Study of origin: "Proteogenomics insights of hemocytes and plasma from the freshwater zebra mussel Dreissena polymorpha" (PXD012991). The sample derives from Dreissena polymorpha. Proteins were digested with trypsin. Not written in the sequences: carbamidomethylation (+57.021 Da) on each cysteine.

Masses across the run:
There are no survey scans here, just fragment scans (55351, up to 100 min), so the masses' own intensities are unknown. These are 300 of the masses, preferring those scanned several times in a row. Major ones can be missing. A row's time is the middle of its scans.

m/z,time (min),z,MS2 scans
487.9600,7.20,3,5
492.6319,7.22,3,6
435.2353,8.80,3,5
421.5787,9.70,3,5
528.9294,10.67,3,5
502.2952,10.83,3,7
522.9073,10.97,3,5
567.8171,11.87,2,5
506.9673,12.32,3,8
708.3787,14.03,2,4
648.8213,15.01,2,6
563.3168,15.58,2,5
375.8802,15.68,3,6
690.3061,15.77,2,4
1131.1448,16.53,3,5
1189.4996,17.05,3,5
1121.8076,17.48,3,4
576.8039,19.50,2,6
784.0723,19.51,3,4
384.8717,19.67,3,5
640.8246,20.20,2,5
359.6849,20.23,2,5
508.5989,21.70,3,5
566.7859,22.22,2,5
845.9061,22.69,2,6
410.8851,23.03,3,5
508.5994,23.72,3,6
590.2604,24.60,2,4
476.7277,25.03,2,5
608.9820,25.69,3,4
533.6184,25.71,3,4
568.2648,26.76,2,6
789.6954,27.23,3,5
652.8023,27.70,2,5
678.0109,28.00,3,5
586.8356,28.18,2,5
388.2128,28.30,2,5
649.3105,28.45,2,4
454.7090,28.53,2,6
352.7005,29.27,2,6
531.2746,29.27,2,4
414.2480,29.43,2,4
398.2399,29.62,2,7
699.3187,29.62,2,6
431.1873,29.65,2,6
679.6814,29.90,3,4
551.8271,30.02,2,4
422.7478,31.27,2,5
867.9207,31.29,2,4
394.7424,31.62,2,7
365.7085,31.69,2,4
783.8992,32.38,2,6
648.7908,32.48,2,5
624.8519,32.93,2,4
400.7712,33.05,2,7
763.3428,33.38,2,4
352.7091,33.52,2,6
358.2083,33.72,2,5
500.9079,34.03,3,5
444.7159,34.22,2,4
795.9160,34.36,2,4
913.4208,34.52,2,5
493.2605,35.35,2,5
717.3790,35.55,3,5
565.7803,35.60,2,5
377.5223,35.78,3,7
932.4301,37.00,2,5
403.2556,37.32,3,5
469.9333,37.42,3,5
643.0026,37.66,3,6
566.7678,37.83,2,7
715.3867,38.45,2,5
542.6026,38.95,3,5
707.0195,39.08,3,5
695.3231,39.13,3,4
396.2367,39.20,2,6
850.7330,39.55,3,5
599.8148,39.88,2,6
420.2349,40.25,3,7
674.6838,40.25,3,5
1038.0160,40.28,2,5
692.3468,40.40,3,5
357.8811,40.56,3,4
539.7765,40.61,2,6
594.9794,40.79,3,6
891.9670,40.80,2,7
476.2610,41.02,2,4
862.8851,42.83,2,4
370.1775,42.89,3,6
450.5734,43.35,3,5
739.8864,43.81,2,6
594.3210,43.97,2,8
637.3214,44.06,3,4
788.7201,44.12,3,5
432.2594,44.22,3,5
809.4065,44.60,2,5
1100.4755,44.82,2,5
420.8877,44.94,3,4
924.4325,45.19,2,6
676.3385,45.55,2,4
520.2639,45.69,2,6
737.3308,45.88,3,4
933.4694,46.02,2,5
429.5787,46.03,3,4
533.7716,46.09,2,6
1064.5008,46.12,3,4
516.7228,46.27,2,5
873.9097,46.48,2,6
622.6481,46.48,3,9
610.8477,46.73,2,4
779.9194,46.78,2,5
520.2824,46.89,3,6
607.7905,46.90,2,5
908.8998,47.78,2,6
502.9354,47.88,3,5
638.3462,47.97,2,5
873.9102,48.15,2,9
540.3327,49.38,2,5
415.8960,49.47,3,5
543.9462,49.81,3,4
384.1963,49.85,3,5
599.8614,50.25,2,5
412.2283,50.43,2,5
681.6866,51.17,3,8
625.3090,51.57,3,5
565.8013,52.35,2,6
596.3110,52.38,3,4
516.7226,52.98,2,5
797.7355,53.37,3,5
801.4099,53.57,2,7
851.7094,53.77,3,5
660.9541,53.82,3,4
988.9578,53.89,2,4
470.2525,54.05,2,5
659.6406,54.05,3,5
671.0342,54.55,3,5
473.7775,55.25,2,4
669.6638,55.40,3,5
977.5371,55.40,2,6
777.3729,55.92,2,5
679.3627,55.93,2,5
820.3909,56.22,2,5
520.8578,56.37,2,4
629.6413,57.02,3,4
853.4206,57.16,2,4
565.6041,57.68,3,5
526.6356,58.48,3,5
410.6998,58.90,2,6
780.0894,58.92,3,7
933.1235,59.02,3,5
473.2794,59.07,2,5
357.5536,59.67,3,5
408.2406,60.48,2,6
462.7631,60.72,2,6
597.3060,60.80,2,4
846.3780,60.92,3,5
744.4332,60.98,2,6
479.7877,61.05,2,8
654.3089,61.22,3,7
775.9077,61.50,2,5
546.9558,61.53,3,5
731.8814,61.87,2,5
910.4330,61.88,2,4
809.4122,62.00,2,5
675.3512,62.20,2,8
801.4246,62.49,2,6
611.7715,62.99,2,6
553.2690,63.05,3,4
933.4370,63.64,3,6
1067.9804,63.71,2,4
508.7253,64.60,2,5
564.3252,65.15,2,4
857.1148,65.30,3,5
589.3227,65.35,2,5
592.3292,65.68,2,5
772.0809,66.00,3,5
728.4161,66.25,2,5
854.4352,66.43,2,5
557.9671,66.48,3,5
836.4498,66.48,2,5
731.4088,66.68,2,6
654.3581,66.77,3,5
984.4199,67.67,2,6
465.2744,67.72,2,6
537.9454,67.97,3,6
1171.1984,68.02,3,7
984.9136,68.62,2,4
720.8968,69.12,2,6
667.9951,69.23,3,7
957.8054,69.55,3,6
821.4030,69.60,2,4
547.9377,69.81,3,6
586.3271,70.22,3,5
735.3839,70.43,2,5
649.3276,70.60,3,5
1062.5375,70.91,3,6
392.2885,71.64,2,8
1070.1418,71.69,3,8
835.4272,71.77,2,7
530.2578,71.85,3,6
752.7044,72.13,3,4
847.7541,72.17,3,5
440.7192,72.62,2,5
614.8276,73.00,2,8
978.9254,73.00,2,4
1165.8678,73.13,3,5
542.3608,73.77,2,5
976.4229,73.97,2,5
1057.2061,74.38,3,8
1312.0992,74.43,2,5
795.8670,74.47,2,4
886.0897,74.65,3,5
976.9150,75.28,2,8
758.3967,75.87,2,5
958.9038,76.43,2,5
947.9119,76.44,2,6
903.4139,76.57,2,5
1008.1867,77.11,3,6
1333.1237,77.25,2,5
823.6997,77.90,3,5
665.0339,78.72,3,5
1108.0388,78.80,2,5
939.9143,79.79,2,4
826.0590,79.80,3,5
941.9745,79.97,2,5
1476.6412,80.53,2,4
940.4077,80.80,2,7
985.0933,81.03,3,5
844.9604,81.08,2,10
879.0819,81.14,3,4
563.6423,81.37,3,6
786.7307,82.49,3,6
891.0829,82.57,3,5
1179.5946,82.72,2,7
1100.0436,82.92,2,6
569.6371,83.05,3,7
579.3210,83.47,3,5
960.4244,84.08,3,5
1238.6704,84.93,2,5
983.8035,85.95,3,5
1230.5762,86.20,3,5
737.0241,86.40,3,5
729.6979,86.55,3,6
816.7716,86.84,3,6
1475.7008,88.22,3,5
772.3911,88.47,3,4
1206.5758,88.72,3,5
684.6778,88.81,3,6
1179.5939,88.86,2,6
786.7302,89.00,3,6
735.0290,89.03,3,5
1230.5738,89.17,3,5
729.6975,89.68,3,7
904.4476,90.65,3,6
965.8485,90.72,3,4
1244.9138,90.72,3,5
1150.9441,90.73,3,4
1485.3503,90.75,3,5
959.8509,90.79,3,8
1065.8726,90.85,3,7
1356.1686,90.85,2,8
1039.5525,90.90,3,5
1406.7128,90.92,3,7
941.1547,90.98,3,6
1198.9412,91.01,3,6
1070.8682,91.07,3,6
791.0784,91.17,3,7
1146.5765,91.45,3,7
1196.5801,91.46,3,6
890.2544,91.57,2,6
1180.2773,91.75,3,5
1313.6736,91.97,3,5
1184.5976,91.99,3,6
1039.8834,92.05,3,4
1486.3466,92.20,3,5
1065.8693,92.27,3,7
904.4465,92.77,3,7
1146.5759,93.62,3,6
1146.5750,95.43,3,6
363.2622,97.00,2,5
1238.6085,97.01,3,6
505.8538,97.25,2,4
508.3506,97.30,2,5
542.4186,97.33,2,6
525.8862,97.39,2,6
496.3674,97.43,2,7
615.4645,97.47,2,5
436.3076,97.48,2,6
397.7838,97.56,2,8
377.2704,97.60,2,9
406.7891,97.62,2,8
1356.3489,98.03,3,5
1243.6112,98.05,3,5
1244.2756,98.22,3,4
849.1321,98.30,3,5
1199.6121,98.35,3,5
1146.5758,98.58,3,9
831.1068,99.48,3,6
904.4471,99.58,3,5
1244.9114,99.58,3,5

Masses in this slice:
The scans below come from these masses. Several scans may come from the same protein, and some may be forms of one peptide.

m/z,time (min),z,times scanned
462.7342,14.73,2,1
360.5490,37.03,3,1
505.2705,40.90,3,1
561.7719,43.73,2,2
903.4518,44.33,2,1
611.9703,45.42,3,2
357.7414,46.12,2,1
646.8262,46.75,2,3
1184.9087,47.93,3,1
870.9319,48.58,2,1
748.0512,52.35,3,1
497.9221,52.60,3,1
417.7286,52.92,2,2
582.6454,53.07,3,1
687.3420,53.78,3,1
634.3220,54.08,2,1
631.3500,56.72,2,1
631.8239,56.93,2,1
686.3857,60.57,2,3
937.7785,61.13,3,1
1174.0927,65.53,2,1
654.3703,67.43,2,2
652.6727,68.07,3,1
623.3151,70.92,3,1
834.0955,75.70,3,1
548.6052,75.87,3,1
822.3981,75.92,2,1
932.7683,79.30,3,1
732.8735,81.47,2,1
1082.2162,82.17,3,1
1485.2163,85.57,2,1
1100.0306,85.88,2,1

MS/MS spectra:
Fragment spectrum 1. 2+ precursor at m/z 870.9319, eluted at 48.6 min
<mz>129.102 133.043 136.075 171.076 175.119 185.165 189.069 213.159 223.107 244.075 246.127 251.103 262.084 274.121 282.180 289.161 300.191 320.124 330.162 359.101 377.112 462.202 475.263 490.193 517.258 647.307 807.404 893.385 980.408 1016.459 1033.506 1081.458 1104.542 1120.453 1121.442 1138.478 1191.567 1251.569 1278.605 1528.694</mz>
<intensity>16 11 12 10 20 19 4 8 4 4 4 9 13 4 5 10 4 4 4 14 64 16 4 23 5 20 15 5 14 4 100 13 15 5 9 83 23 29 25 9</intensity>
Fragment annotation: 175.12: y1 +R, 475.26: y4 +TQA, 807.40: y7 +GFQ, 1033.51: y9 +PE, 517.26: y9 2+, 1104.54: y10 +A, 1191.57: y11 +S, 1278.61: y12 +S, 1528.69: y14 +SY, 213.16: b2 +LV, 300.19: b3 +S, 282.18: b3-H2O, 185.17: a2, 223.11: internal SY-CO, 251.10: internal SY, 136.08: immonium Y
ID: LVSYSSAPEGFQTQAR
Estimated confidence: 0.99
Source protein: Uncharacterized protein (DPMN_000927, A0A9D4MIY7)
Likely co-fragmented peptide: CTDLIGTSMDTQENR (2+, m/z 870.88): 262.08: b2, 289.16: y2, 377.11: b3, 490.19: b4, 647.31: y5, 980.41: y8, 1081.46: y9, 1138.48: y10, 1251.57: y11

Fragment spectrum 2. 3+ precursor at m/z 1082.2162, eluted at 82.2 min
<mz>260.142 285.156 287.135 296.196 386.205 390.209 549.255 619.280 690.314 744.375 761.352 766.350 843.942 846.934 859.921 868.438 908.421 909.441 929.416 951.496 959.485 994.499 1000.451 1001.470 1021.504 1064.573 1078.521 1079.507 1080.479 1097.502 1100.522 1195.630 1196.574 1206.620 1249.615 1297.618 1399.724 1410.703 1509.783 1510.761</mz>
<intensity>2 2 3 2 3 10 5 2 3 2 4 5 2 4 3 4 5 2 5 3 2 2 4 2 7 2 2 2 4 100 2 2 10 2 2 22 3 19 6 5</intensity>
Fragment annotation: nothing assigned
ID: none found

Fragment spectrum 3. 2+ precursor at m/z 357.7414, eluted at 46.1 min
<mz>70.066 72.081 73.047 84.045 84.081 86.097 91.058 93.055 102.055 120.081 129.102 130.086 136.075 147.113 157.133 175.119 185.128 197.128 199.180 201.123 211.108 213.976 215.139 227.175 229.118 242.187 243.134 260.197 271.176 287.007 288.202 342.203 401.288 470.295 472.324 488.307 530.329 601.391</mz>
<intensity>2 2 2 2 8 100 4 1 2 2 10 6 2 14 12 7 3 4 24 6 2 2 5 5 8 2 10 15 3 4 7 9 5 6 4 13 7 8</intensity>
Fragment annotation: nothing assigned
ID: not identified

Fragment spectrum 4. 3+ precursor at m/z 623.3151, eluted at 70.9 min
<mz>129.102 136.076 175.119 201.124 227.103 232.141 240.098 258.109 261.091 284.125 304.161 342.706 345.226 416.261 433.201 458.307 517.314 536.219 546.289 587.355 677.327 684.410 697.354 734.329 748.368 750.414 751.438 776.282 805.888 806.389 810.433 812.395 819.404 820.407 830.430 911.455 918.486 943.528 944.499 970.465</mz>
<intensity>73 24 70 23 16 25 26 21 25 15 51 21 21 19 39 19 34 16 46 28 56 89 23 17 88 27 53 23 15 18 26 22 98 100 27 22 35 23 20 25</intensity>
Fragment annotation: 175.12: y1 +R, 232.14: y2 +G, 345.23: y3 +L, 458.31: y4 +I, 587.36: y5 +E, 684.41: y6 +P, 342.71: y6 2+, 734.33: b6
ID: FKDDDLFSNTPEILGR via the M+1 peak
Estimated confidence: 0.90
Source protein: Peptidase C14 caspase domain-containing protein (DPMN_178175, A0A9D4EAD6)

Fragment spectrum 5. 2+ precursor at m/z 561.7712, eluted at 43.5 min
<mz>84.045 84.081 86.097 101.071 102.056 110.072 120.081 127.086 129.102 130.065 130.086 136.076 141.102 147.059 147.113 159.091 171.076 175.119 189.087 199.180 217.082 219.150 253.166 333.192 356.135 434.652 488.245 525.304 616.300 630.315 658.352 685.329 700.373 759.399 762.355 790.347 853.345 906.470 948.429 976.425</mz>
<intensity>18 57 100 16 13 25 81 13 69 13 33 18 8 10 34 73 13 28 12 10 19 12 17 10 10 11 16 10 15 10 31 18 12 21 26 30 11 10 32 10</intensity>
Fragment annotation: 175.12: y1 +R, 488.25: y4 +SPE, 658.35: y6 +GI, 759.40: y7 +T, 906.47: y8 +F, 217.08: b2 +TD, 948.43: b9, 189.09: a2, 84.05: immonium E-H2O, 86.10: immonium L/I, 102.06: immonium E, 120.08: immonium F
ID: TDFTGISPER
Estimated confidence: 0.90
Source protein: Dolichyl-diphosphooligosaccharide--protein glycosyltransferase subunit DAD1 (DPMN_070526, A0A9D3Z643)

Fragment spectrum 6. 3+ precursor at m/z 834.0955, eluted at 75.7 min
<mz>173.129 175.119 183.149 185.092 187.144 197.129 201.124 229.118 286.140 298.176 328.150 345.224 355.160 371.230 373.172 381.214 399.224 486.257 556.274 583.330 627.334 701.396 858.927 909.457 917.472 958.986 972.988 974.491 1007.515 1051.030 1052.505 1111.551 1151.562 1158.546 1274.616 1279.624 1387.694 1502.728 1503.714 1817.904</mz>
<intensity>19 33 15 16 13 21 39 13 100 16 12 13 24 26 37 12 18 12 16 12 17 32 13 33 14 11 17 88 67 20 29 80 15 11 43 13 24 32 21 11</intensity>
Fragment annotation: 175.12: y1 +R, 345.22: y3 +AV, 701.40: y6 +NLE, 917.47: y8 +TD, 974.49: y9 +G, 1111.55: y10 +H, 556.27: y10 2+, 1274.62: y11 +Y, 1387.69: y12 +L, 1502.73: y13 +D, 858.93: y15 2+ +TL, 1817.90: y16 +T, 909.46: y16 2+, 958.99: y17 2+ +V, 1007.52: y18 2+ +P, 1051.03: y19 2+ +S, 286.14: b3 +LGD, 399.22: b4 +L, 486.26: b5 +S, 381.21: b4-H2O, 371.23: a4, 173.13: internal LS-CO, 185.09: internal SP, 197.13: internal PV, 201.12: internal LS, 229.12: internal DL, 298.18: internal LSP, 373.17: internal GDLS, 627.33: internal PVTTLD
ID: LGDLSPVTTLDLYHGTDNLEAVR via the M+1 peak
Estimated confidence: 0.99
Source protein: Poly [ADP-ribose] polymerase 12 (DPMN_076555, A0A9D4BQM2)

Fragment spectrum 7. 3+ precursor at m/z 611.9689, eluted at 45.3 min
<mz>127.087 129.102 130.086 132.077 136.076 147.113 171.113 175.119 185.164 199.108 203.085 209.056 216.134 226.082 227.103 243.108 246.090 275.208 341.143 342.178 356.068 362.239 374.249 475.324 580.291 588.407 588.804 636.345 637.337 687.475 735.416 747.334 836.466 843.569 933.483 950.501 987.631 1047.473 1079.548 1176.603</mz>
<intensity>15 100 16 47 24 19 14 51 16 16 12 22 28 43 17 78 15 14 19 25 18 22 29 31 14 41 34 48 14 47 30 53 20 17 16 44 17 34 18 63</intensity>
Fragment annotation: 175.12: y1 +R, 374.25: y3 +AK, 636.35: y5 +FD, 735.42: y6 +V, 836.47: y7 +T, 950.50: y8 +N, 1079.55: y9 +T(+27.99), 1176.60: y10 +P, 588.80: y10 2+, 243.11: b2 +NQ, 342.18: b3 +V, 933.48: y8-NH3, 580.29: y10-NH3 2+, 226.08: b2-NH3, 171.11: internal VA, 199.11: internal PT(+27.99)-CO, 203.09: internal AM, 227.10: internal PT(+27.99), 246.09: internal MN, 341.14: internal NPT(+27.99)
ID: NQVAMNPT(+27.99)NTVFDAKR
Estimated confidence: 0.90
Source protein: Heat shock protein 70 (DPMN_076441, A0A9D3YM93)

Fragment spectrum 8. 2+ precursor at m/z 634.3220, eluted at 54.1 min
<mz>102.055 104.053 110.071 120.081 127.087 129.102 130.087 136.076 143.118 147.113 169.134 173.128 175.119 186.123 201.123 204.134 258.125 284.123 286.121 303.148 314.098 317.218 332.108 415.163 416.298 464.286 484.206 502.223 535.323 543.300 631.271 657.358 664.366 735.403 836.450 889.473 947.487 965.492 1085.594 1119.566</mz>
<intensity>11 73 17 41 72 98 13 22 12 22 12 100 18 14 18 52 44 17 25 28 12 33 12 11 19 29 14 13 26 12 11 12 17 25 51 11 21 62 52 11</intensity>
Fragment annotation: 147.11: y1 +K, 204.13: y2 +G, 317.22: y3 +L, 464.29: y4 +F, 535.32: y5 +A, 664.37: y6 +E, 735.40: y7 +A, 836.45: y8 +T, 965.49: y9 +E, 303.15: b2 +MK(+43.01), 129.10: y1-H2O, 130.09: y1-NH3, 186.12: y2-H2O, 947.49: y9-H2O, 1119.57: y10-NH3, 286.12: b2-NH3, 415.16: b3-NH3, 102.06: immonium E, 104.05: immonium M, 120.08: immonium F
ID: MK(+43.01)ETAEAFLGK
Estimated confidence: 0.90
Source protein: Heat shock protein 70 (DPMN_076441, A0A9D3YM93)

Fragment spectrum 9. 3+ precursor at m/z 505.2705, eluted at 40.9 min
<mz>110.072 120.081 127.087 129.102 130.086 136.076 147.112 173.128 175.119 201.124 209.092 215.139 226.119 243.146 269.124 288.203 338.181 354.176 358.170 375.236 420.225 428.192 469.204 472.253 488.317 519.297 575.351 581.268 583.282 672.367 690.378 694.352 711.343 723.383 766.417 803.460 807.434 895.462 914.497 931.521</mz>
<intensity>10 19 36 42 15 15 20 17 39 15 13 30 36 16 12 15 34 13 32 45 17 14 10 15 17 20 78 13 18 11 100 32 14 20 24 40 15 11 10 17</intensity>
Fragment annotation: 175.12: y1 +R, 288.20: y2 +I, 375.24: y3 +S, 488.32: y4 +L, 575.35: y5 +S, 690.38: y6 +D, 803.46: y7 +L, 931.52: y8 +Q, 243.15: b2 +NK, 358.17: b3 +D, 583.28: b5 +PQ, 711.34: b6 +Q, 672.37: y6-H2O, 914.50: y8-NH3, 226.12: b2-NH3, 173.13: internal SL-CO, 201.12: internal SL, 354.18: internal PQQ, 469.20: internal DPQQ
ID: NKDPQQLDSLSIR
Estimated confidence: 0.99
Source protein: Small nuclear ribonucleoprotein Sm D1 (DPMN_171208, A0A9D4DXN8)

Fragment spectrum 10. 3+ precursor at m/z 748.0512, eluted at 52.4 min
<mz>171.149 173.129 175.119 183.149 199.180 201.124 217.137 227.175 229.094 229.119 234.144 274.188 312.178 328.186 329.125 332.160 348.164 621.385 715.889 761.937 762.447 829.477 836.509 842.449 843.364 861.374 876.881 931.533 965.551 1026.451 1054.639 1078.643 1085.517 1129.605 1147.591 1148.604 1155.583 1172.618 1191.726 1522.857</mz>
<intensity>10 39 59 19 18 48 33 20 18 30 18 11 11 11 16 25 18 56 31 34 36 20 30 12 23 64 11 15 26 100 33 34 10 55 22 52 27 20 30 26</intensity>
Fragment annotation: 175.12: y1 +R, 312.18: y2 +H, 621.39: y5 +PVL, 836.51: y7 +SK, 965.55: y8 +E, 1078.64: y9 +L, 1191.73: y10 +L, 1522.86: y13 +PAY, 761.94: y13 2+, 201.12: b2 +VT, 173.13: a2, 329.13: internal CPA, 332.16: internal PAY
ID: VTDNECPAYLLESKPVLHR via the M+1 peak
Estimated confidence: 0.98
Source protein: Choline transporter-like protein (DPMN_146273, A0A9D4F5J5)

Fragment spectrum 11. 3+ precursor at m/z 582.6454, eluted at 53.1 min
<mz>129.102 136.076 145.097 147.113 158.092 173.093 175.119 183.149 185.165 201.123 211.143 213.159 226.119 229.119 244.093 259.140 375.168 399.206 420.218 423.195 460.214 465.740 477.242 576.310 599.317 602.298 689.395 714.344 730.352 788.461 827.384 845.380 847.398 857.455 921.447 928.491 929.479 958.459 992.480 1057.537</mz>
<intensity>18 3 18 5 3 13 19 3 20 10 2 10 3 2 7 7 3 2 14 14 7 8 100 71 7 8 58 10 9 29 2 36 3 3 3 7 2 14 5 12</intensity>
Fragment annotation: 175.12: y1 +R, 420.22: y4 +GST, 477.24: y5 +G, 576.31: y6 +V, 689.40: y7 +L, 788.46: y8 +V, 375.17: b3 +MDK, 602.30: b6 +AGV, 730.35: b7 +Q, 845.38: b8 +D, 423.20: b8 2+, 958.46: b9 +I, 1057.54: b10 +V, 158.09: y1-NH3, 259.14: y2-NH3, 460.21: y5-NH3, 827.38: b8-H2O, 185.17: internal IV-CO, 201.12: internal DI-CO, 213.16: internal IV, 229.12: internal DI, 244.09: internal QD
ID: MDKAGVQDIVLVGGSTR
Estimated confidence: 0.99
Source protein: Heat shock protein 70 (DPMN_076441, A0A9D3YM93)

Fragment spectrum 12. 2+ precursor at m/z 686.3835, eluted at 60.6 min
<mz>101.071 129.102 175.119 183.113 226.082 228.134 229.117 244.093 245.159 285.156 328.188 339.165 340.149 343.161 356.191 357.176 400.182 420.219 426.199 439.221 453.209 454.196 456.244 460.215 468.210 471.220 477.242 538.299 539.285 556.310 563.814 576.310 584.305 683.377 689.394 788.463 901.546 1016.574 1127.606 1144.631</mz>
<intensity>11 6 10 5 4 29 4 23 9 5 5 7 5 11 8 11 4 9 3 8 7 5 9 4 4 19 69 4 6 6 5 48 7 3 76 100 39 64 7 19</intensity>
Relative to scan 11, the neutral mass is about 374.16 Da lighter. Recurring here: scan 11's y1, y4, y5, y6, y7 and y8. Moved by the same mass: scan 11's b6 to 228.13 (b3 here), b7 to 356.19 (b4 here), b8 to 471.22 (b5 here), b9 to 584.31 (b6 here), b10 to 683.38 (b7 here).
Fragment annotation: 175.12: y1 +R, 420.22: y4 +GST, 477.24: y5 +G, 576.31: y6 +V, 689.39: y7 +L, 788.46: y8 +V, 901.55: y9 +I, 1016.57: y10 +D, 1144.63: y11 +Q, 228.13: b3 +AGV, 356.19: b4 +Q, 471.22: b5 +D, 584.31: b6 +I, 683.38: b7 +V, 460.22: y5-NH3, 1127.61: y11-NH3, 563.81: y11-H2O 2+, 339.17: b4-NH3, 453.21: b5-H2O, 454.20: b5-NH3, 101.07: a2, 556.31: a6, 229.12: internal DI, 244.09: internal QD, 285.16: internal GVQ, 328.19: internal DIV, 343.16: internal VQD, 357.18: internal QDI, 400.18: internal GVQD, 456.24: internal VQDI
ID: AGVQDIVLVGGSTR
Estimated confidence: 0.99
Source protein: Heat shock protein 70 (DPMN_076441, A0A9D3YM93)

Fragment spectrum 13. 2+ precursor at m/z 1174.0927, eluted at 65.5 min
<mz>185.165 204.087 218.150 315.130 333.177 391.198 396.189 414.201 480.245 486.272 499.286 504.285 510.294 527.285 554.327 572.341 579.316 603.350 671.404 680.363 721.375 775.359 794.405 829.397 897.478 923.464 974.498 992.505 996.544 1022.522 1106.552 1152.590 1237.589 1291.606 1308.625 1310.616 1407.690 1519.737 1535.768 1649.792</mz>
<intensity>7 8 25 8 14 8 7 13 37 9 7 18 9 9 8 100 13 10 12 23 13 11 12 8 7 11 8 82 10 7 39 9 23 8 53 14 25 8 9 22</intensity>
Fragment annotation: 218.15: y2 +AK, 333.18: y3 +D, 480.25: y4 +F, 579.32: y5 +V, 680.36: y6 +T, 794.41: y7 +N, 992.51: y9 +PT, 1106.55: y10 +N, 1237.59: y11 +M, 1308.63: y12 +A, 1407.69: y13 +V, 1535.77: y14 +Q, 1649.79: y15 +N, 527.29: b6, 974.50: y9-H2O, 1291.61: y12-NH3, 923.46: b9-NH3, 1022.52: b10-NH3, 185.17: a2, 499.29: a6, 315.13: internal GDAA, 414.20: internal PTNT
ID: LVGDAAK(+43.01)NQVAMNPTNTVFDAK
Estimated confidence: 0.90
Source protein: Heat shock protein 70 (DPMN_076441, A0A9D3YM93)

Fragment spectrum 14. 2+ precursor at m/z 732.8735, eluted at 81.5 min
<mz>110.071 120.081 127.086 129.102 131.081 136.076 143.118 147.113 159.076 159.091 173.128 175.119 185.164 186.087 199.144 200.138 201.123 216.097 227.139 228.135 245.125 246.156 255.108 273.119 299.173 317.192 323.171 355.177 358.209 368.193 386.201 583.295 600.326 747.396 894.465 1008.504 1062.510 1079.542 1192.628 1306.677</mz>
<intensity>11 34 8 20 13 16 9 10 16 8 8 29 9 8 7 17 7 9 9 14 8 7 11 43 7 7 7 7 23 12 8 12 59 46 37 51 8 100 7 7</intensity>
Fragment annotation: 175.12: y1 +R, 246.16: y2 +A, 317.19: y3 +A, 600.33: y5 +PW, 747.40: y6 +F, 894.47: y7 +F, 1008.50: y8 +N, 1079.54: y9 +A, 1192.63: y10 +I, 1306.68: y12 +GG, 159.08: b2 +SA, 216.10: b3 +G, 273.12: b4 +G, 386.20: b5 +I, 583.30: y5-NH3, 1062.51: y9-NH3, 255.11: b4-H2O, 368.19: b5-H2O, 131.08: a2, 245.13: a4, 358.21: a5, 186.09: internal AN, 228.14: internal GGI, 299.17: internal IAN, 355.18: internal PWA, 120.08: immonium F, 159.09: immonium W
ID: SAGGIANFFPWAAR
Estimated confidence: 0.99
Source protein: Cytochrome P450 (DPMN_074227, A0A9D4BLG3)

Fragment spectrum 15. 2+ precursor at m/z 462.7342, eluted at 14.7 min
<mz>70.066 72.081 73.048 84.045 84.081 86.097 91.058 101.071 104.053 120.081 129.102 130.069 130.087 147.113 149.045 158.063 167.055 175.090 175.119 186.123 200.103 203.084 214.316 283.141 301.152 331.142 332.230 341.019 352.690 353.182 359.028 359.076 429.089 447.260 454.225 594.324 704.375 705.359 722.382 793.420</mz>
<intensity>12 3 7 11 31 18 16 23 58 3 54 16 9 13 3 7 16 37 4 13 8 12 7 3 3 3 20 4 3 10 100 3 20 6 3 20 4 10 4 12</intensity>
Fragment annotation: 147.11: y1 +K, 332.23: y3 +GK, 447.26: y4 +D, 594.32: y5 +F, 722.38: y6 +Q, 793.42: y7 +A, 203.08: b2 +MA, 331.14: b3 +Q, 129.10: y1-H2O, 130.09: y1-NH3, 704.38: y6-H2O, 705.36: y6-NH3, 352.69: y6-H2O 2+, 353.18: y6-NH3 2+, 175.09: a2, 454.23: parent-NH3 2+, 301.15: internal DGK, 84.05: immonium Q-NH3, 84.08: immonium K-NH3, 101.07: immonium Q, 104.05: immonium M, 120.08: immonium F
ID: MAQFDGKK
Estimated confidence: 0.99
Source protein: Elongation factor-1 gamma (DPMN_094530, A0A9D4L4W7)

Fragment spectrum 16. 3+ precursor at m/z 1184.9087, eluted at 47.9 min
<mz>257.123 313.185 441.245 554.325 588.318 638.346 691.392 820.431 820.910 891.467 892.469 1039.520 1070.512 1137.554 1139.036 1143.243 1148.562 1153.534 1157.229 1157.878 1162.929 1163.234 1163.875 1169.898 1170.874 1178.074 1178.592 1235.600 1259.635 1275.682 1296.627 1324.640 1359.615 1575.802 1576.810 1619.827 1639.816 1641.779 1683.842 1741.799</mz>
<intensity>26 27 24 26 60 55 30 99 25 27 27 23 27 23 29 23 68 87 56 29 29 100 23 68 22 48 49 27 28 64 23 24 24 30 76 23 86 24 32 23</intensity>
Fragment annotation: nothing assigned
ID: not identified

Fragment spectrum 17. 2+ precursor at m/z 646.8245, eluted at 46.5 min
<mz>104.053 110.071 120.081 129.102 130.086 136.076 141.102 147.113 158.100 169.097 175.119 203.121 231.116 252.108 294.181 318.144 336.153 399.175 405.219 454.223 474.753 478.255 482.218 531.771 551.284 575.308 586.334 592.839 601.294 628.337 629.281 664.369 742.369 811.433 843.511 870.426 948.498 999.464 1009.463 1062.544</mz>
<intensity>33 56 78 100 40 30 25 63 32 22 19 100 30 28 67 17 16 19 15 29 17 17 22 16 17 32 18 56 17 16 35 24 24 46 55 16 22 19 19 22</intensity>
Fragment annotation: 147.11: y1 +K, 294.18: y2 +F, 551.28: y4 +QE, 664.37: y5 +I, 811.43: y6 +F, 948.50: y7 +H, 474.75: y7 2+, 1062.54: y8 +N, 531.77: y8 2+, 231.12: b2 +MV, 482.22: b4 +NH, 629.28: b5 +F, 742.37: b6 +I, 870.43: b7 +Q, 999.46: b8 +E, 129.10: y1-H2O, 130.09: y1-NH3, 405.22: y3-H2O, 203.12: a2, 454.22: a4, 601.29: a5, 252.11: internal NH, 399.18: internal NHF, 104.05: immonium M, 110.07: immonium H, 120.08: immonium F
ID: MVNHFIQEFK
Estimated confidence: 0.99
Source protein: Heat shock protein 70 (DPMN_076441, A0A9D3YM93)

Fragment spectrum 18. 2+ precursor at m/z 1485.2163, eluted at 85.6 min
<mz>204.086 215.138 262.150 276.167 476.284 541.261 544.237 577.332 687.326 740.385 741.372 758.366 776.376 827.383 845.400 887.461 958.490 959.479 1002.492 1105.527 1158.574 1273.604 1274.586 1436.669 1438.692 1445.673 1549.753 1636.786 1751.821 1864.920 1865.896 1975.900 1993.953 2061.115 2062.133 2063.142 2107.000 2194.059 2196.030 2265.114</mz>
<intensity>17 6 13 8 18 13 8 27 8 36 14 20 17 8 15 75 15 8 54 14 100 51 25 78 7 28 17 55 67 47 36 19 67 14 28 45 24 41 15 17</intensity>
Fragment annotation: 276.17: y2 +TR, 476.28: y4 +SI, 577.33: y5 +T, 740.39: y6 +Y, 887.46: y7 +F, 1002.49: y8 +D, 1158.57: y10 +GV, 1273.60: y11 +D, 1436.67: y12 +Y, 1549.75: y13 +L, 1636.79: y14 +S, 1751.82: y15 +D, 1864.92: y16 +L, 1993.95: y17 +E, 2107.00: y18 +I, 2194.06: y19 +S, 2265.11: y20 +A, 215.14: b2 +TI, 776.38: b8, 1105.53: b11 +SIE, 1975.90: y17-H2O, 687.33: b7-H2O, 758.37: b8-H2O, 845.40: b9-H2O, 958.49: b10-H2O, 959.48: b10-NH3
ID: TISSSTQASIELDSLYDGVDFYTSITR
Estimated confidence: 0.50
Lower-ranked matches: TLSSSTQASIEIDSLYDGVDFYTSITR, 0.50
Leucine and isoleucine cannot be told apart here.
Source protein: Heat shock protein 70 (DPMN_076441, A0A9D3YM93)

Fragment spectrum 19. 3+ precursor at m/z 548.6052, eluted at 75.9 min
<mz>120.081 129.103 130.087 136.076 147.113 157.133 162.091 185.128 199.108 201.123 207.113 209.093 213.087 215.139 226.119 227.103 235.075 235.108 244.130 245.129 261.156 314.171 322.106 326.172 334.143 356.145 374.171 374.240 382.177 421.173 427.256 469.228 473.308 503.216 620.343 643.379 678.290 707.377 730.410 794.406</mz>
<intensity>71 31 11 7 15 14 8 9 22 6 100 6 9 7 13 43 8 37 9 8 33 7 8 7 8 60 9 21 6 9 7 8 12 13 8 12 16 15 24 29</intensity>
Fragment annotation: 147.11: y1 +K, 261.16: y2 +N, 374.24: y3 +L, 473.31: y4 +V, 620.34: y5 +M(+15.99), 707.38: y6 +S, 794.41: y7 +S, 235.11: b2 +SF, 382.18: b3 +F, 129.10: y1-H2O, 130.09: y1-NH3, 244.13: y2-NH3, 643.38: y6-CH4SO, 730.41: y7-CH4SO, 207.11: a2, 199.11: internal PE-CO, 201.12: internal IS, 209.09: internal PE-H2O, 227.10: internal PE, 235.08: internal SM(+15.99), 245.13: internal FP, 322.11: internal SSM(+15.99), 334.14: internal SM(+15.99)V, 356.15: internal PEE, 374.17: internal FPE, 421.17: internal SSM(+15.99)V, 469.23: internal PEEI, 503.22: internal FPEE, 120.08: immonium F
ID: SFFPEEISSM(+15.99)VLNK
Estimated confidence: 0.99
Source protein: Heat shock protein 70 (DPMN_076441, A0A9D3YM93)

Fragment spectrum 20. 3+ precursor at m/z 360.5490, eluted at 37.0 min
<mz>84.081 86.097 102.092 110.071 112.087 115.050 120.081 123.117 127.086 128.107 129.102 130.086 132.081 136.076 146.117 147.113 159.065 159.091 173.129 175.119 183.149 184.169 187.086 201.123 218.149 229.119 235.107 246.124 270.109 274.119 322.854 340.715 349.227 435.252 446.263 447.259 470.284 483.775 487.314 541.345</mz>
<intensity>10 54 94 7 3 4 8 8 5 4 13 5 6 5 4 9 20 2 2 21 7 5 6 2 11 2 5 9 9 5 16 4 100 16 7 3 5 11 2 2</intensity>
Fragment annotation: 175.12: y1 +R, 487.31: y4 +GVR, 349.23: y6 2+ +PL, 435.25: y8 2+ +GD, 483.78: y9 2+ +P, 322.85: y9 3+, 470.28: y4-NH3, 340.72: y6-NH3 2+, 183.15: a2, 270.11: internal PGD, 86.10: immonium L/I, 112.09: immonium R-NH3
ID: LPGDPLGVRR
Estimated confidence: 0.99
Source protein: a variant or close relative of Cytochrome P450 (DPMN_074227, A0A9D4BLG3)

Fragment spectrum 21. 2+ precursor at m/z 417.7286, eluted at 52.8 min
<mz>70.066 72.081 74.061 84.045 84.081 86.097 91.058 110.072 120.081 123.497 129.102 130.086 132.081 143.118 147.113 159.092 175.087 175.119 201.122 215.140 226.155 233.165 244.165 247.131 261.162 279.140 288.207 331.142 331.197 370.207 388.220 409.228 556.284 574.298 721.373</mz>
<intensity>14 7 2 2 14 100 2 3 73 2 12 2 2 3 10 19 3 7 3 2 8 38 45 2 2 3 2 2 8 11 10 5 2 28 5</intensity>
Fragment annotation: 147.11: y1 +K, 244.17: y2 +P, 331.20: y3 +S, 388.22: y4 +G, 574.30: y5 +W, 261.16: b2 +LF, 129.10: y1-H2O, 130.09: y1-NH3, 226.16: y2-H2O, 370.21: y4-H2O, 556.28: y5-H2O, 279.14: y5-NH3 2+, 233.17: a2, 331.14: internal WGS, 70.07: immonium P, 84.08: immonium K-NH3, 86.10: immonium L/I, 120.08: immonium F, 159.09: immonium W
ID: LFWGSPK
Estimated confidence: 0.99
Source protein: Uncharacterized protein (DPMN_026955, A0A9D4LS11)

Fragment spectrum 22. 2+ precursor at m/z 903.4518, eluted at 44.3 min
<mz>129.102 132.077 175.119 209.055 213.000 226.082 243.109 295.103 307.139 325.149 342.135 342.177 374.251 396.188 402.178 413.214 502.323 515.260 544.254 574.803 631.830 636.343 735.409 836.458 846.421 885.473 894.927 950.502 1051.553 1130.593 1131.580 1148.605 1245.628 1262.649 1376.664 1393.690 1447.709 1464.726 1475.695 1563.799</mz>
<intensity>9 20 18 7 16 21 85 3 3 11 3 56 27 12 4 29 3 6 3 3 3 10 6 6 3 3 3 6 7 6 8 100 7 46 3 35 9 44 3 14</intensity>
Compared with scan 7, the neutral mass is about 28.00 Da lighter. Shared peaks include that scan's b2, b3, y1, y3, y5, y6, y7 and y8. Moved by the same mass, divided by the ion's charge: that scan's y9 to 1051.55, y10 to 1148.61, y10 2+ to 574.80.
Fragment annotation: 175.12: y1 +R, 374.25: y3 +AK, 636.34: y5 +FD, 735.41: y6 +V, 836.46: y7 +T, 950.50: y8 +N, 1051.55: y9 +T, 1148.61: y10 +P, 574.80: y10 2+, 1262.65: y11 +N, 631.83: y11 2+, 1393.69: y12 +M, 1464.73: y13 +A, 1563.80: y14 +V, 846.42: y15 2+ +Q, 243.11: b2 +NQ, 342.18: b3 +V, 413.21: b4 +A, 544.25: b5 +M, 1130.59: y10-H2O, 1131.58: y10-NH3, 1245.63: y11-NH3, 1376.66: y12-NH3, 1447.71: y13-NH3, 226.08: b2-NH3, 325.15: b3-NH3, 396.19: b4-NH3
ID: NQVAMNPTNTVFDAKR
Estimated confidence: 0.99
Source protein: Heat shock protein 70 (DPMN_076441, A0A9D3YM93)

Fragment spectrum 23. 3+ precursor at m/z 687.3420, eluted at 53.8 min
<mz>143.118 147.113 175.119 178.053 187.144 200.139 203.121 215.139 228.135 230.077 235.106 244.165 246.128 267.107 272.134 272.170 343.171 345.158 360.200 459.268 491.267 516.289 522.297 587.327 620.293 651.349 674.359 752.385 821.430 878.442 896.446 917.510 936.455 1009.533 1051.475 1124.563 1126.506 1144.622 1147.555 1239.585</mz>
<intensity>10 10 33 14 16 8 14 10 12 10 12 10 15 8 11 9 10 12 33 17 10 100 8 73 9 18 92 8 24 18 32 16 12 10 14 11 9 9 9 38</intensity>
Fragment annotation: 175.12: y1 +R, 360.20: y3 +AN, 459.27: y4 +V, 516.29: y5 +G, 587.33: y6 +A, 674.36: y7 +S, 821.43: y8 +F, 936.46: y9 +D, 1051.48: y10 +D, 215.14: b2 +LT, 651.35: b6, 896.45: b9 +TSG, 1009.53: b10 +I, 1124.56: b11 +D, 1239.59: b12 +D, 620.29: b12 2+, 272.13: y2-NH3, 343.17: y3-NH3, 878.44: b9-H2O, 187.14: a2, 244.17: a3, 228.14: internal AGV, 235.11: internal FS, 267.11: internal HE
ID: LTGLHETSGIDDFSAGVANR
Estimated confidence: 0.99
Source protein: Glutamine synthetase (DPMN_150788, A0A9D4J6N6)

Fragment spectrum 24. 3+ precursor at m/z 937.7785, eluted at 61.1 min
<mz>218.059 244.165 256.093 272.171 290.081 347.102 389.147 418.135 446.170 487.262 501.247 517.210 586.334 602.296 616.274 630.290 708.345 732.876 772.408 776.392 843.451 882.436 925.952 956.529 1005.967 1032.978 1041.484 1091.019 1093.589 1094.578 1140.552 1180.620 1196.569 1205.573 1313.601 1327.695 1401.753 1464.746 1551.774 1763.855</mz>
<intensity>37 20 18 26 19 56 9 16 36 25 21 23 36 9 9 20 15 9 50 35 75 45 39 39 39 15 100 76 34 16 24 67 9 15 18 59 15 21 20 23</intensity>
Fragment annotation: nothing assigned
ID: unknown

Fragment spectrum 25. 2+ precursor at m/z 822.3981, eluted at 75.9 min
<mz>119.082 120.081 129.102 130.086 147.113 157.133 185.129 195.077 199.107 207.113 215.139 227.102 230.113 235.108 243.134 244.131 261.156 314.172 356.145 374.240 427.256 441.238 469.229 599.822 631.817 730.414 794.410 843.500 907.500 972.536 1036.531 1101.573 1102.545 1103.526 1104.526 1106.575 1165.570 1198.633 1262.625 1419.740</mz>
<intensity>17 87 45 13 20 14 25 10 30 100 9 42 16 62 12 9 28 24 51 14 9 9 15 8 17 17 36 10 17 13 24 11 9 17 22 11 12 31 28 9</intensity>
The same neutral mass as scan 19, at another charge and at about the same time. Recurring here: that scan's b2, y1, y2, y3 and y7.
Fragment annotation: 147.11: y1 +K, 261.16: y2 +N, 374.24: y3 +L, 794.41: y7, 907.50: y8 +I, 1036.53: y9 +E, 1165.57: y10 +E, 1262.63: y11 +P, 631.82: y11 2+, 235.11: b2 +SF, 129.10: y1-H2O, 130.09: y1-NH3, 244.13: y2-NH3, 972.54: y9-CH4SO, 1101.57: y10-CH4SO, 1198.63: y11-CH4SO, 599.82: y11-CH4SO 2+, 207.11: a2, 199.11: internal PE-CO, 215.14: internal EI-CO, 227.10: internal PE, 243.13: internal EI, 356.15: internal PEE, 469.23: internal PEEI, 120.08: immonium F
ID: SFFPEEISSM(+15.99)VLNK
Estimated confidence: 0.90
Source protein: Heat shock protein 70 (DPMN_076441, A0A9D3YM93)

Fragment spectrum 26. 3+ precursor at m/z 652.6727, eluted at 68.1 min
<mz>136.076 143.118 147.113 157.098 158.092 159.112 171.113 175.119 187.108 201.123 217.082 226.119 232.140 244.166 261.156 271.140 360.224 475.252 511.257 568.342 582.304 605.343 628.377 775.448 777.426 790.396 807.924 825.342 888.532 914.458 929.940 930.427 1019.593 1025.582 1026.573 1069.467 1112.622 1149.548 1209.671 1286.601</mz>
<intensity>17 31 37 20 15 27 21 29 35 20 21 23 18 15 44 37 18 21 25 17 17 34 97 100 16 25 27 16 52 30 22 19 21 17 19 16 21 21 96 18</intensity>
Fragment annotation: nothing assigned
ID: no confident match

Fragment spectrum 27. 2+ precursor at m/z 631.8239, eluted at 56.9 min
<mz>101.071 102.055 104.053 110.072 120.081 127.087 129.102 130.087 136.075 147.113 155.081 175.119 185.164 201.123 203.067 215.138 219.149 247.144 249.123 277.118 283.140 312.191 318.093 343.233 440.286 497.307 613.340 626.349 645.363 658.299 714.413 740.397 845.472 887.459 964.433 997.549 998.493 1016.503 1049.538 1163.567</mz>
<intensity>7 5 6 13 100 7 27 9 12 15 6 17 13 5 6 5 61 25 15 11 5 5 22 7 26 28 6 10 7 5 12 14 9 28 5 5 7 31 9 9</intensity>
Fragment annotation: 147.11: y1 +K, 343.23: y3 +PV, 440.29: y4 +P, 497.31: y5 +G, 626.35: y6 +E, 740.40: y7 +N, 887.46: y8 +F, 1016.50: y9 +E, 1163.57: y10 +F, 247.14: b2 +VF, 129.10: y1-H2O, 130.09: y1-NH3, 998.49: y9-H2O, 219.15: a2, 127.09: internal GP-CO, 155.08: internal GP, 249.12: internal FE-CO, 277.12: internal FE, 102.06: immonium E, 120.08: immonium F
ID: VFEFNEGPPVK
Estimated confidence: 0.99
Source protein: Uncharacterized protein (DPMN_053177, A0A9D4CLM5)

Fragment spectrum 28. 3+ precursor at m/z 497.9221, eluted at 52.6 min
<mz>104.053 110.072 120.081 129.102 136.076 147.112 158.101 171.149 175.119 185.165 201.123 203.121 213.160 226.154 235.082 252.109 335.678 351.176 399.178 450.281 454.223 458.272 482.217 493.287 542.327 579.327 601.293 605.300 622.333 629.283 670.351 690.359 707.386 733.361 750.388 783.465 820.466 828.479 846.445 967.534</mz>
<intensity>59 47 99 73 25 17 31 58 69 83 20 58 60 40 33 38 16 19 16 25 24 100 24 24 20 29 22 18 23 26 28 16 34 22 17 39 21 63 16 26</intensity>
Relative to scan 17, the neutral mass is about 199.11 Da heavier. The peaks in common include that scan's b4 and b5. Shifted by that mass: scan 17's y2 to 493.29 (y3 here), y4 to 750.39 (y5 here).
Fragment annotation: 175.12: y1 +R, 493.29: y3 +FK(+43.01), 622.33: y4 +E, 750.39: y5 +Q, 482.22: b4, 629.28: b5 +F, 605.30: y4-NH3, 733.36: y5-NH3, 846.45: y6-NH3, 203.12: a2, 454.22: a4, 601.29: a5, 351.18: internal VNH, 399.18: internal NHF, 104.05: immonium M, 110.07: immonium H, 120.08: immonium F
ID: MVNHFIQEFK(+43.01)R
Estimated confidence: 0.90
Source protein: Heat shock protein 70 (DPMN_076441, A0A9D3YM93)

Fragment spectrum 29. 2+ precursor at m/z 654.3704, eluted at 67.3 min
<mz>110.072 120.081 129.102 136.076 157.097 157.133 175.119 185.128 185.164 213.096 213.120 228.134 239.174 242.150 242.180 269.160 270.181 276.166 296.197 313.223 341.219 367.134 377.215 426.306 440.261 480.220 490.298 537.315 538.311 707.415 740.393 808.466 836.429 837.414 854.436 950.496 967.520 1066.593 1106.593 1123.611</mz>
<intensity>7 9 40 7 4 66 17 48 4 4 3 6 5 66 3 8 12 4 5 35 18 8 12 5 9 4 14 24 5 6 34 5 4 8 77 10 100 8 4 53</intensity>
Fragment annotation: 175.12: y1 +R, 276.17: y2 +T, 377.22: y3 +T, 490.30: y4 +L, 740.39: y6 +SY, 854.44: y7 +N, 967.52: y8 +L, 1066.59: y9 +V, 1123.61: y10 +G, 185.13: b2 +AL, 242.15: b3 +G, 341.22: b4 +V, 836.43: y7-H2O, 837.41: y7-NH3, 950.50: y8-NH3, 1106.59: y10-NH3, 157.13: a2, 313.22: a4, 129.10: internal GV-CO, 157.10: internal GV, 228.13: internal LN, 270.18: internal LGV, 136.08: immonium Y
ID: ALGVLNSYLTTR
Estimated confidence: 0.99
Source protein: Elongation factor-1 gamma (DPMN_094530, A0A9D4L4W7)
Likely co-fragmented peptide: DNHLLGKFDLTGIPPAPR (3+, m/z 654.36): 367.13: b3, 440.26: y4, 480.22: b4, 537.32: y5, 707.42: y7, 808.47: y8

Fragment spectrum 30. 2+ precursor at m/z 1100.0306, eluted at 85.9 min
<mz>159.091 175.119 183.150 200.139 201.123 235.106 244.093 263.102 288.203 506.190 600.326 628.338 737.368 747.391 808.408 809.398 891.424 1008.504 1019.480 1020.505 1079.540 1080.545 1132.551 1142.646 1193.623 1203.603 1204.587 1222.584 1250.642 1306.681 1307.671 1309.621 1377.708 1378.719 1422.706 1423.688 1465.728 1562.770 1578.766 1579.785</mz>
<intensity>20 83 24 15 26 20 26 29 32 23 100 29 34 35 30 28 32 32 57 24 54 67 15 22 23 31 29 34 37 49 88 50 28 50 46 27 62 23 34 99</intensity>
Fragment annotation: 175.12: y1 +R, 600.33: y5, 747.39: y6 +F, 1008.50: y8 +NF, 1079.54: y9 +A, 1306.68: y12 +GGI, 1377.71: y13 +A, 1578.77: y15 +NS, 263.10: b2 +FD, 506.19: b4 +EN, 235.11: a2, 159.09: immonium W, 1080.55: y9 13C, 1378.72: y13 13C
ID: FDENINSAGGIANFFPWAAR via the M+2 peak
Estimated confidence: 0.95
Source protein: Cytochrome P450 (DPMN_074227, A0A9D4BLG3)

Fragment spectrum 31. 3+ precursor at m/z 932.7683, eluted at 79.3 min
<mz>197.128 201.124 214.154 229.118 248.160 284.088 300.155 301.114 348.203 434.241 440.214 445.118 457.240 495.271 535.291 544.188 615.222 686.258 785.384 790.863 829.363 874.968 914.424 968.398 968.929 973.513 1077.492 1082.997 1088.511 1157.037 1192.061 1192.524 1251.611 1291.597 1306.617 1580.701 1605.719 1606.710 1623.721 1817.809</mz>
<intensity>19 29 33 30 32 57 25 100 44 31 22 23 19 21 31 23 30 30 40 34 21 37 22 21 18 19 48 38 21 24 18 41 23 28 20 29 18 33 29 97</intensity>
Fragment annotation: 248.16: y2 +TK, 434.24: y3 +W, 535.29: y4 +T, 785.38: y6 +SY, 914.42: y7 +E, 1077.49: y8 +Y, 1192.52: y9 +D, 1291.60: y10 +V, 1605.72: y12 +WQ, 1817.81: y14 +PD, 1083.00: y17 2+ +PLH, 1192.06: y19 2+ +AF, 301.11: b3 +GQD, 968.93: y15-H2O 2+, 284.09: b3-NH3, 201.12: internal DL-CO, 229.12: internal DL, 300.16: internal DLA, 348.20: internal PLH, 495.27: internal FPLH, 1606.71: y12 13C
ID: GQDLAFPLHPDWQVDYESYTWTK
Estimated confidence: 0.99
Source protein: Elongation factor-1 gamma (DPMN_094530, A0A9D4L4W7)

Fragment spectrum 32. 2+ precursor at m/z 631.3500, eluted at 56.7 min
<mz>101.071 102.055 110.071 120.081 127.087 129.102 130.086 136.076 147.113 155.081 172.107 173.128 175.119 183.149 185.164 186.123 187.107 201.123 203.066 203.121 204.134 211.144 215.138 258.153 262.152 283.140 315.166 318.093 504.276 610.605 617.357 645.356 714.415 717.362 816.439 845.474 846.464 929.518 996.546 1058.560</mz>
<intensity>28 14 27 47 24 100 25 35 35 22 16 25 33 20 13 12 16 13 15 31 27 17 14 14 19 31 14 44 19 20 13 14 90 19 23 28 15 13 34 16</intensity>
Fragment annotation: 147.11: y1 +K, 204.13: y2 +G, 717.36: b7, 816.44: b8 +V, 929.52: b9 +L, 1058.56: b10 +E, 129.10: y1-H2O, 130.09: y1-NH3, 186.12: y2-H2O, 187.11: y2-NH3, 315.17: y3-H2O, 102.06: immonium E, 120.08: immonium F
ID: RGDFGIAVLEGK
Estimated confidence: 0.90
Source protein: Uncharacterized protein (DPMN_010212, A0A9D4N1W0)
Likely co-fragmented peptide: TKYSTLTVPGQPLLESR (3+, m/z 630.68): 175.12: y1, 262.15: y2, 504.28: y4, 617.36: y5, 714.42: y6, 996.55: y9

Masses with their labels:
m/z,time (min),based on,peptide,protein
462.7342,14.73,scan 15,MAQFDGKK,Elongation factor-1 gamma (A0A9D4L4W7)
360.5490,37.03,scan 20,LPGDPLGVRR,a variant or close relative of Cytochrome P450 (A0A9D4BLG3)
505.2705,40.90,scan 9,NKDPQQLDSLSIR,Small nuclear ribonucleoprotein Sm D1 (A0A9D4DXN8)
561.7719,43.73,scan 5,TDFTGISPER,Dolichyl-diphosphooligosaccharide--protein glycosyltransferase subunit DAD1 (A0A9D3Z643)
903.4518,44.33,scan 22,NQVAMNPTNTVFDAKR,Heat shock protein 70 (A0A9D3YM93)
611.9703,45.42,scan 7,NQVAMNPT(+27.99)NTVFDAKR,Heat shock protein 70 (A0A9D3YM93)
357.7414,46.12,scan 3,no label,-
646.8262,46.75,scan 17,MVNHFIQEFK,Heat shock protein 70 (A0A9D3YM93)
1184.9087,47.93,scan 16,no label,-
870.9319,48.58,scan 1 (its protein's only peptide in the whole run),LVSYSSAPEGFQTQAR,Uncharacterized protein (A0A9D4MIY7) (rests on one peptide)
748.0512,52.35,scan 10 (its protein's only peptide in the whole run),VTDNECPAYLLESKPVLHR via the M+1 peak,Choline transporter-like protein (A0A9D4F5J5) (rests on one peptide)
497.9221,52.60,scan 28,MVNHFIQEFK(+43.01)R,Heat shock protein 70 (A0A9D3YM93)
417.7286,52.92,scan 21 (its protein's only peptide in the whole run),LFWGSPK,Uncharacterized protein (A0A9D4LS11) (rests on one peptide)
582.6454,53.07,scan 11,MDKAGVQDIVLVGGSTR,Heat shock protein 70 (A0A9D3YM93)
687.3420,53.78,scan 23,LTGLHETSGIDDFSAGVANR,Glutamine synthetase (A0A9D4J6N6)
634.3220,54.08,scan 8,MK(+43.01)ETAEAFLGK,Heat shock protein 70 (A0A9D3YM93)
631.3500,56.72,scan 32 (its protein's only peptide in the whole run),RGDFGIAVLEGK,Uncharacterized protein (A0A9D4N1W0) (rests on one peptide)
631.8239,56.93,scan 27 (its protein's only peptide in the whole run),VFEFNEGPPVK,Uncharacterized protein (A0A9D4CLM5) (rests on one peptide)
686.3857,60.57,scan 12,AGVQDIVLVGGSTR,Heat shock protein 70 (A0A9D3YM93)
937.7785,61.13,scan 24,no label,-
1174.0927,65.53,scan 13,LVGDAAK(+43.01)NQVAMNPTNTVFDAK,Heat shock protein 70 (A0A9D3YM93)
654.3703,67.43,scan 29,ALGVLNSYLTTR,Elongation factor-1 gamma (A0A9D4L4W7)
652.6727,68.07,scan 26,no label,-
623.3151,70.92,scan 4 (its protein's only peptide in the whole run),FKDDDLFSNTPEILGR via the M+1 peak,Peptidase C14 caspase domain-containing protein (A0A9D4EAD6) (rests on one peptide)
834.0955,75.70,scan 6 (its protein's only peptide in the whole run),LGDLSPVTTLDLYHGTDNLEAVR via the M+1 peak,Poly [ADP-ribose] polymerase 12 (A0A9D4BQM2) (rests on one peptide)
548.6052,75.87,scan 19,SFFPEEISSM(+15.99)VLNK,Heat shock protein 70 (A0A9D3YM93)
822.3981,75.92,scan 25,SFFPEEISSM(+15.99)VLNK,Heat shock protein 70 (A0A9D3YM93)
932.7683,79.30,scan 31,GQDLAFPLHPDWQVDYESYTWTK,Elongation factor-1 gamma (A0A9D4L4W7)
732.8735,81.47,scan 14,SAGGIANFFPWAAR,Cytochrome P450 (A0A9D4BLG3)
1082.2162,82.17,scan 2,no label,-
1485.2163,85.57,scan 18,TISSSTQASIELDSLYDGVDFYTSITR (I or L uncertain),Heat shock protein 70 (A0A9D3YM93)
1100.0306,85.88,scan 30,FDENINSAGGIANFFPWAAR via the M+2 peak,Cytochrome P450 (A0A9D4BLG3)

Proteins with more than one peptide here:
- Scans 7, 8, 11, 12, 13, 17, 18, 19, 22, 25 and 28: 9 peptides of Heat shock protein 70 (DPMN_076441, A0A9D3YM93). These scans cover residues 50-72, 113-137, 237-247, 273-299 and 326-342 of its 445 residues.
- Scans 14, 20 and 30: 3 peptides of Cytochrome P450 (DPMN_074227, A0A9D4BLG3) or of its close relatives.
- Scans 15, 29 and 31: 3 peptides of Elongation factor-1 gamma (DPMN_094530, A0A9D4L4W7). These scans cover residues 59-70, 134-141 and 303-325 of its 362 residues.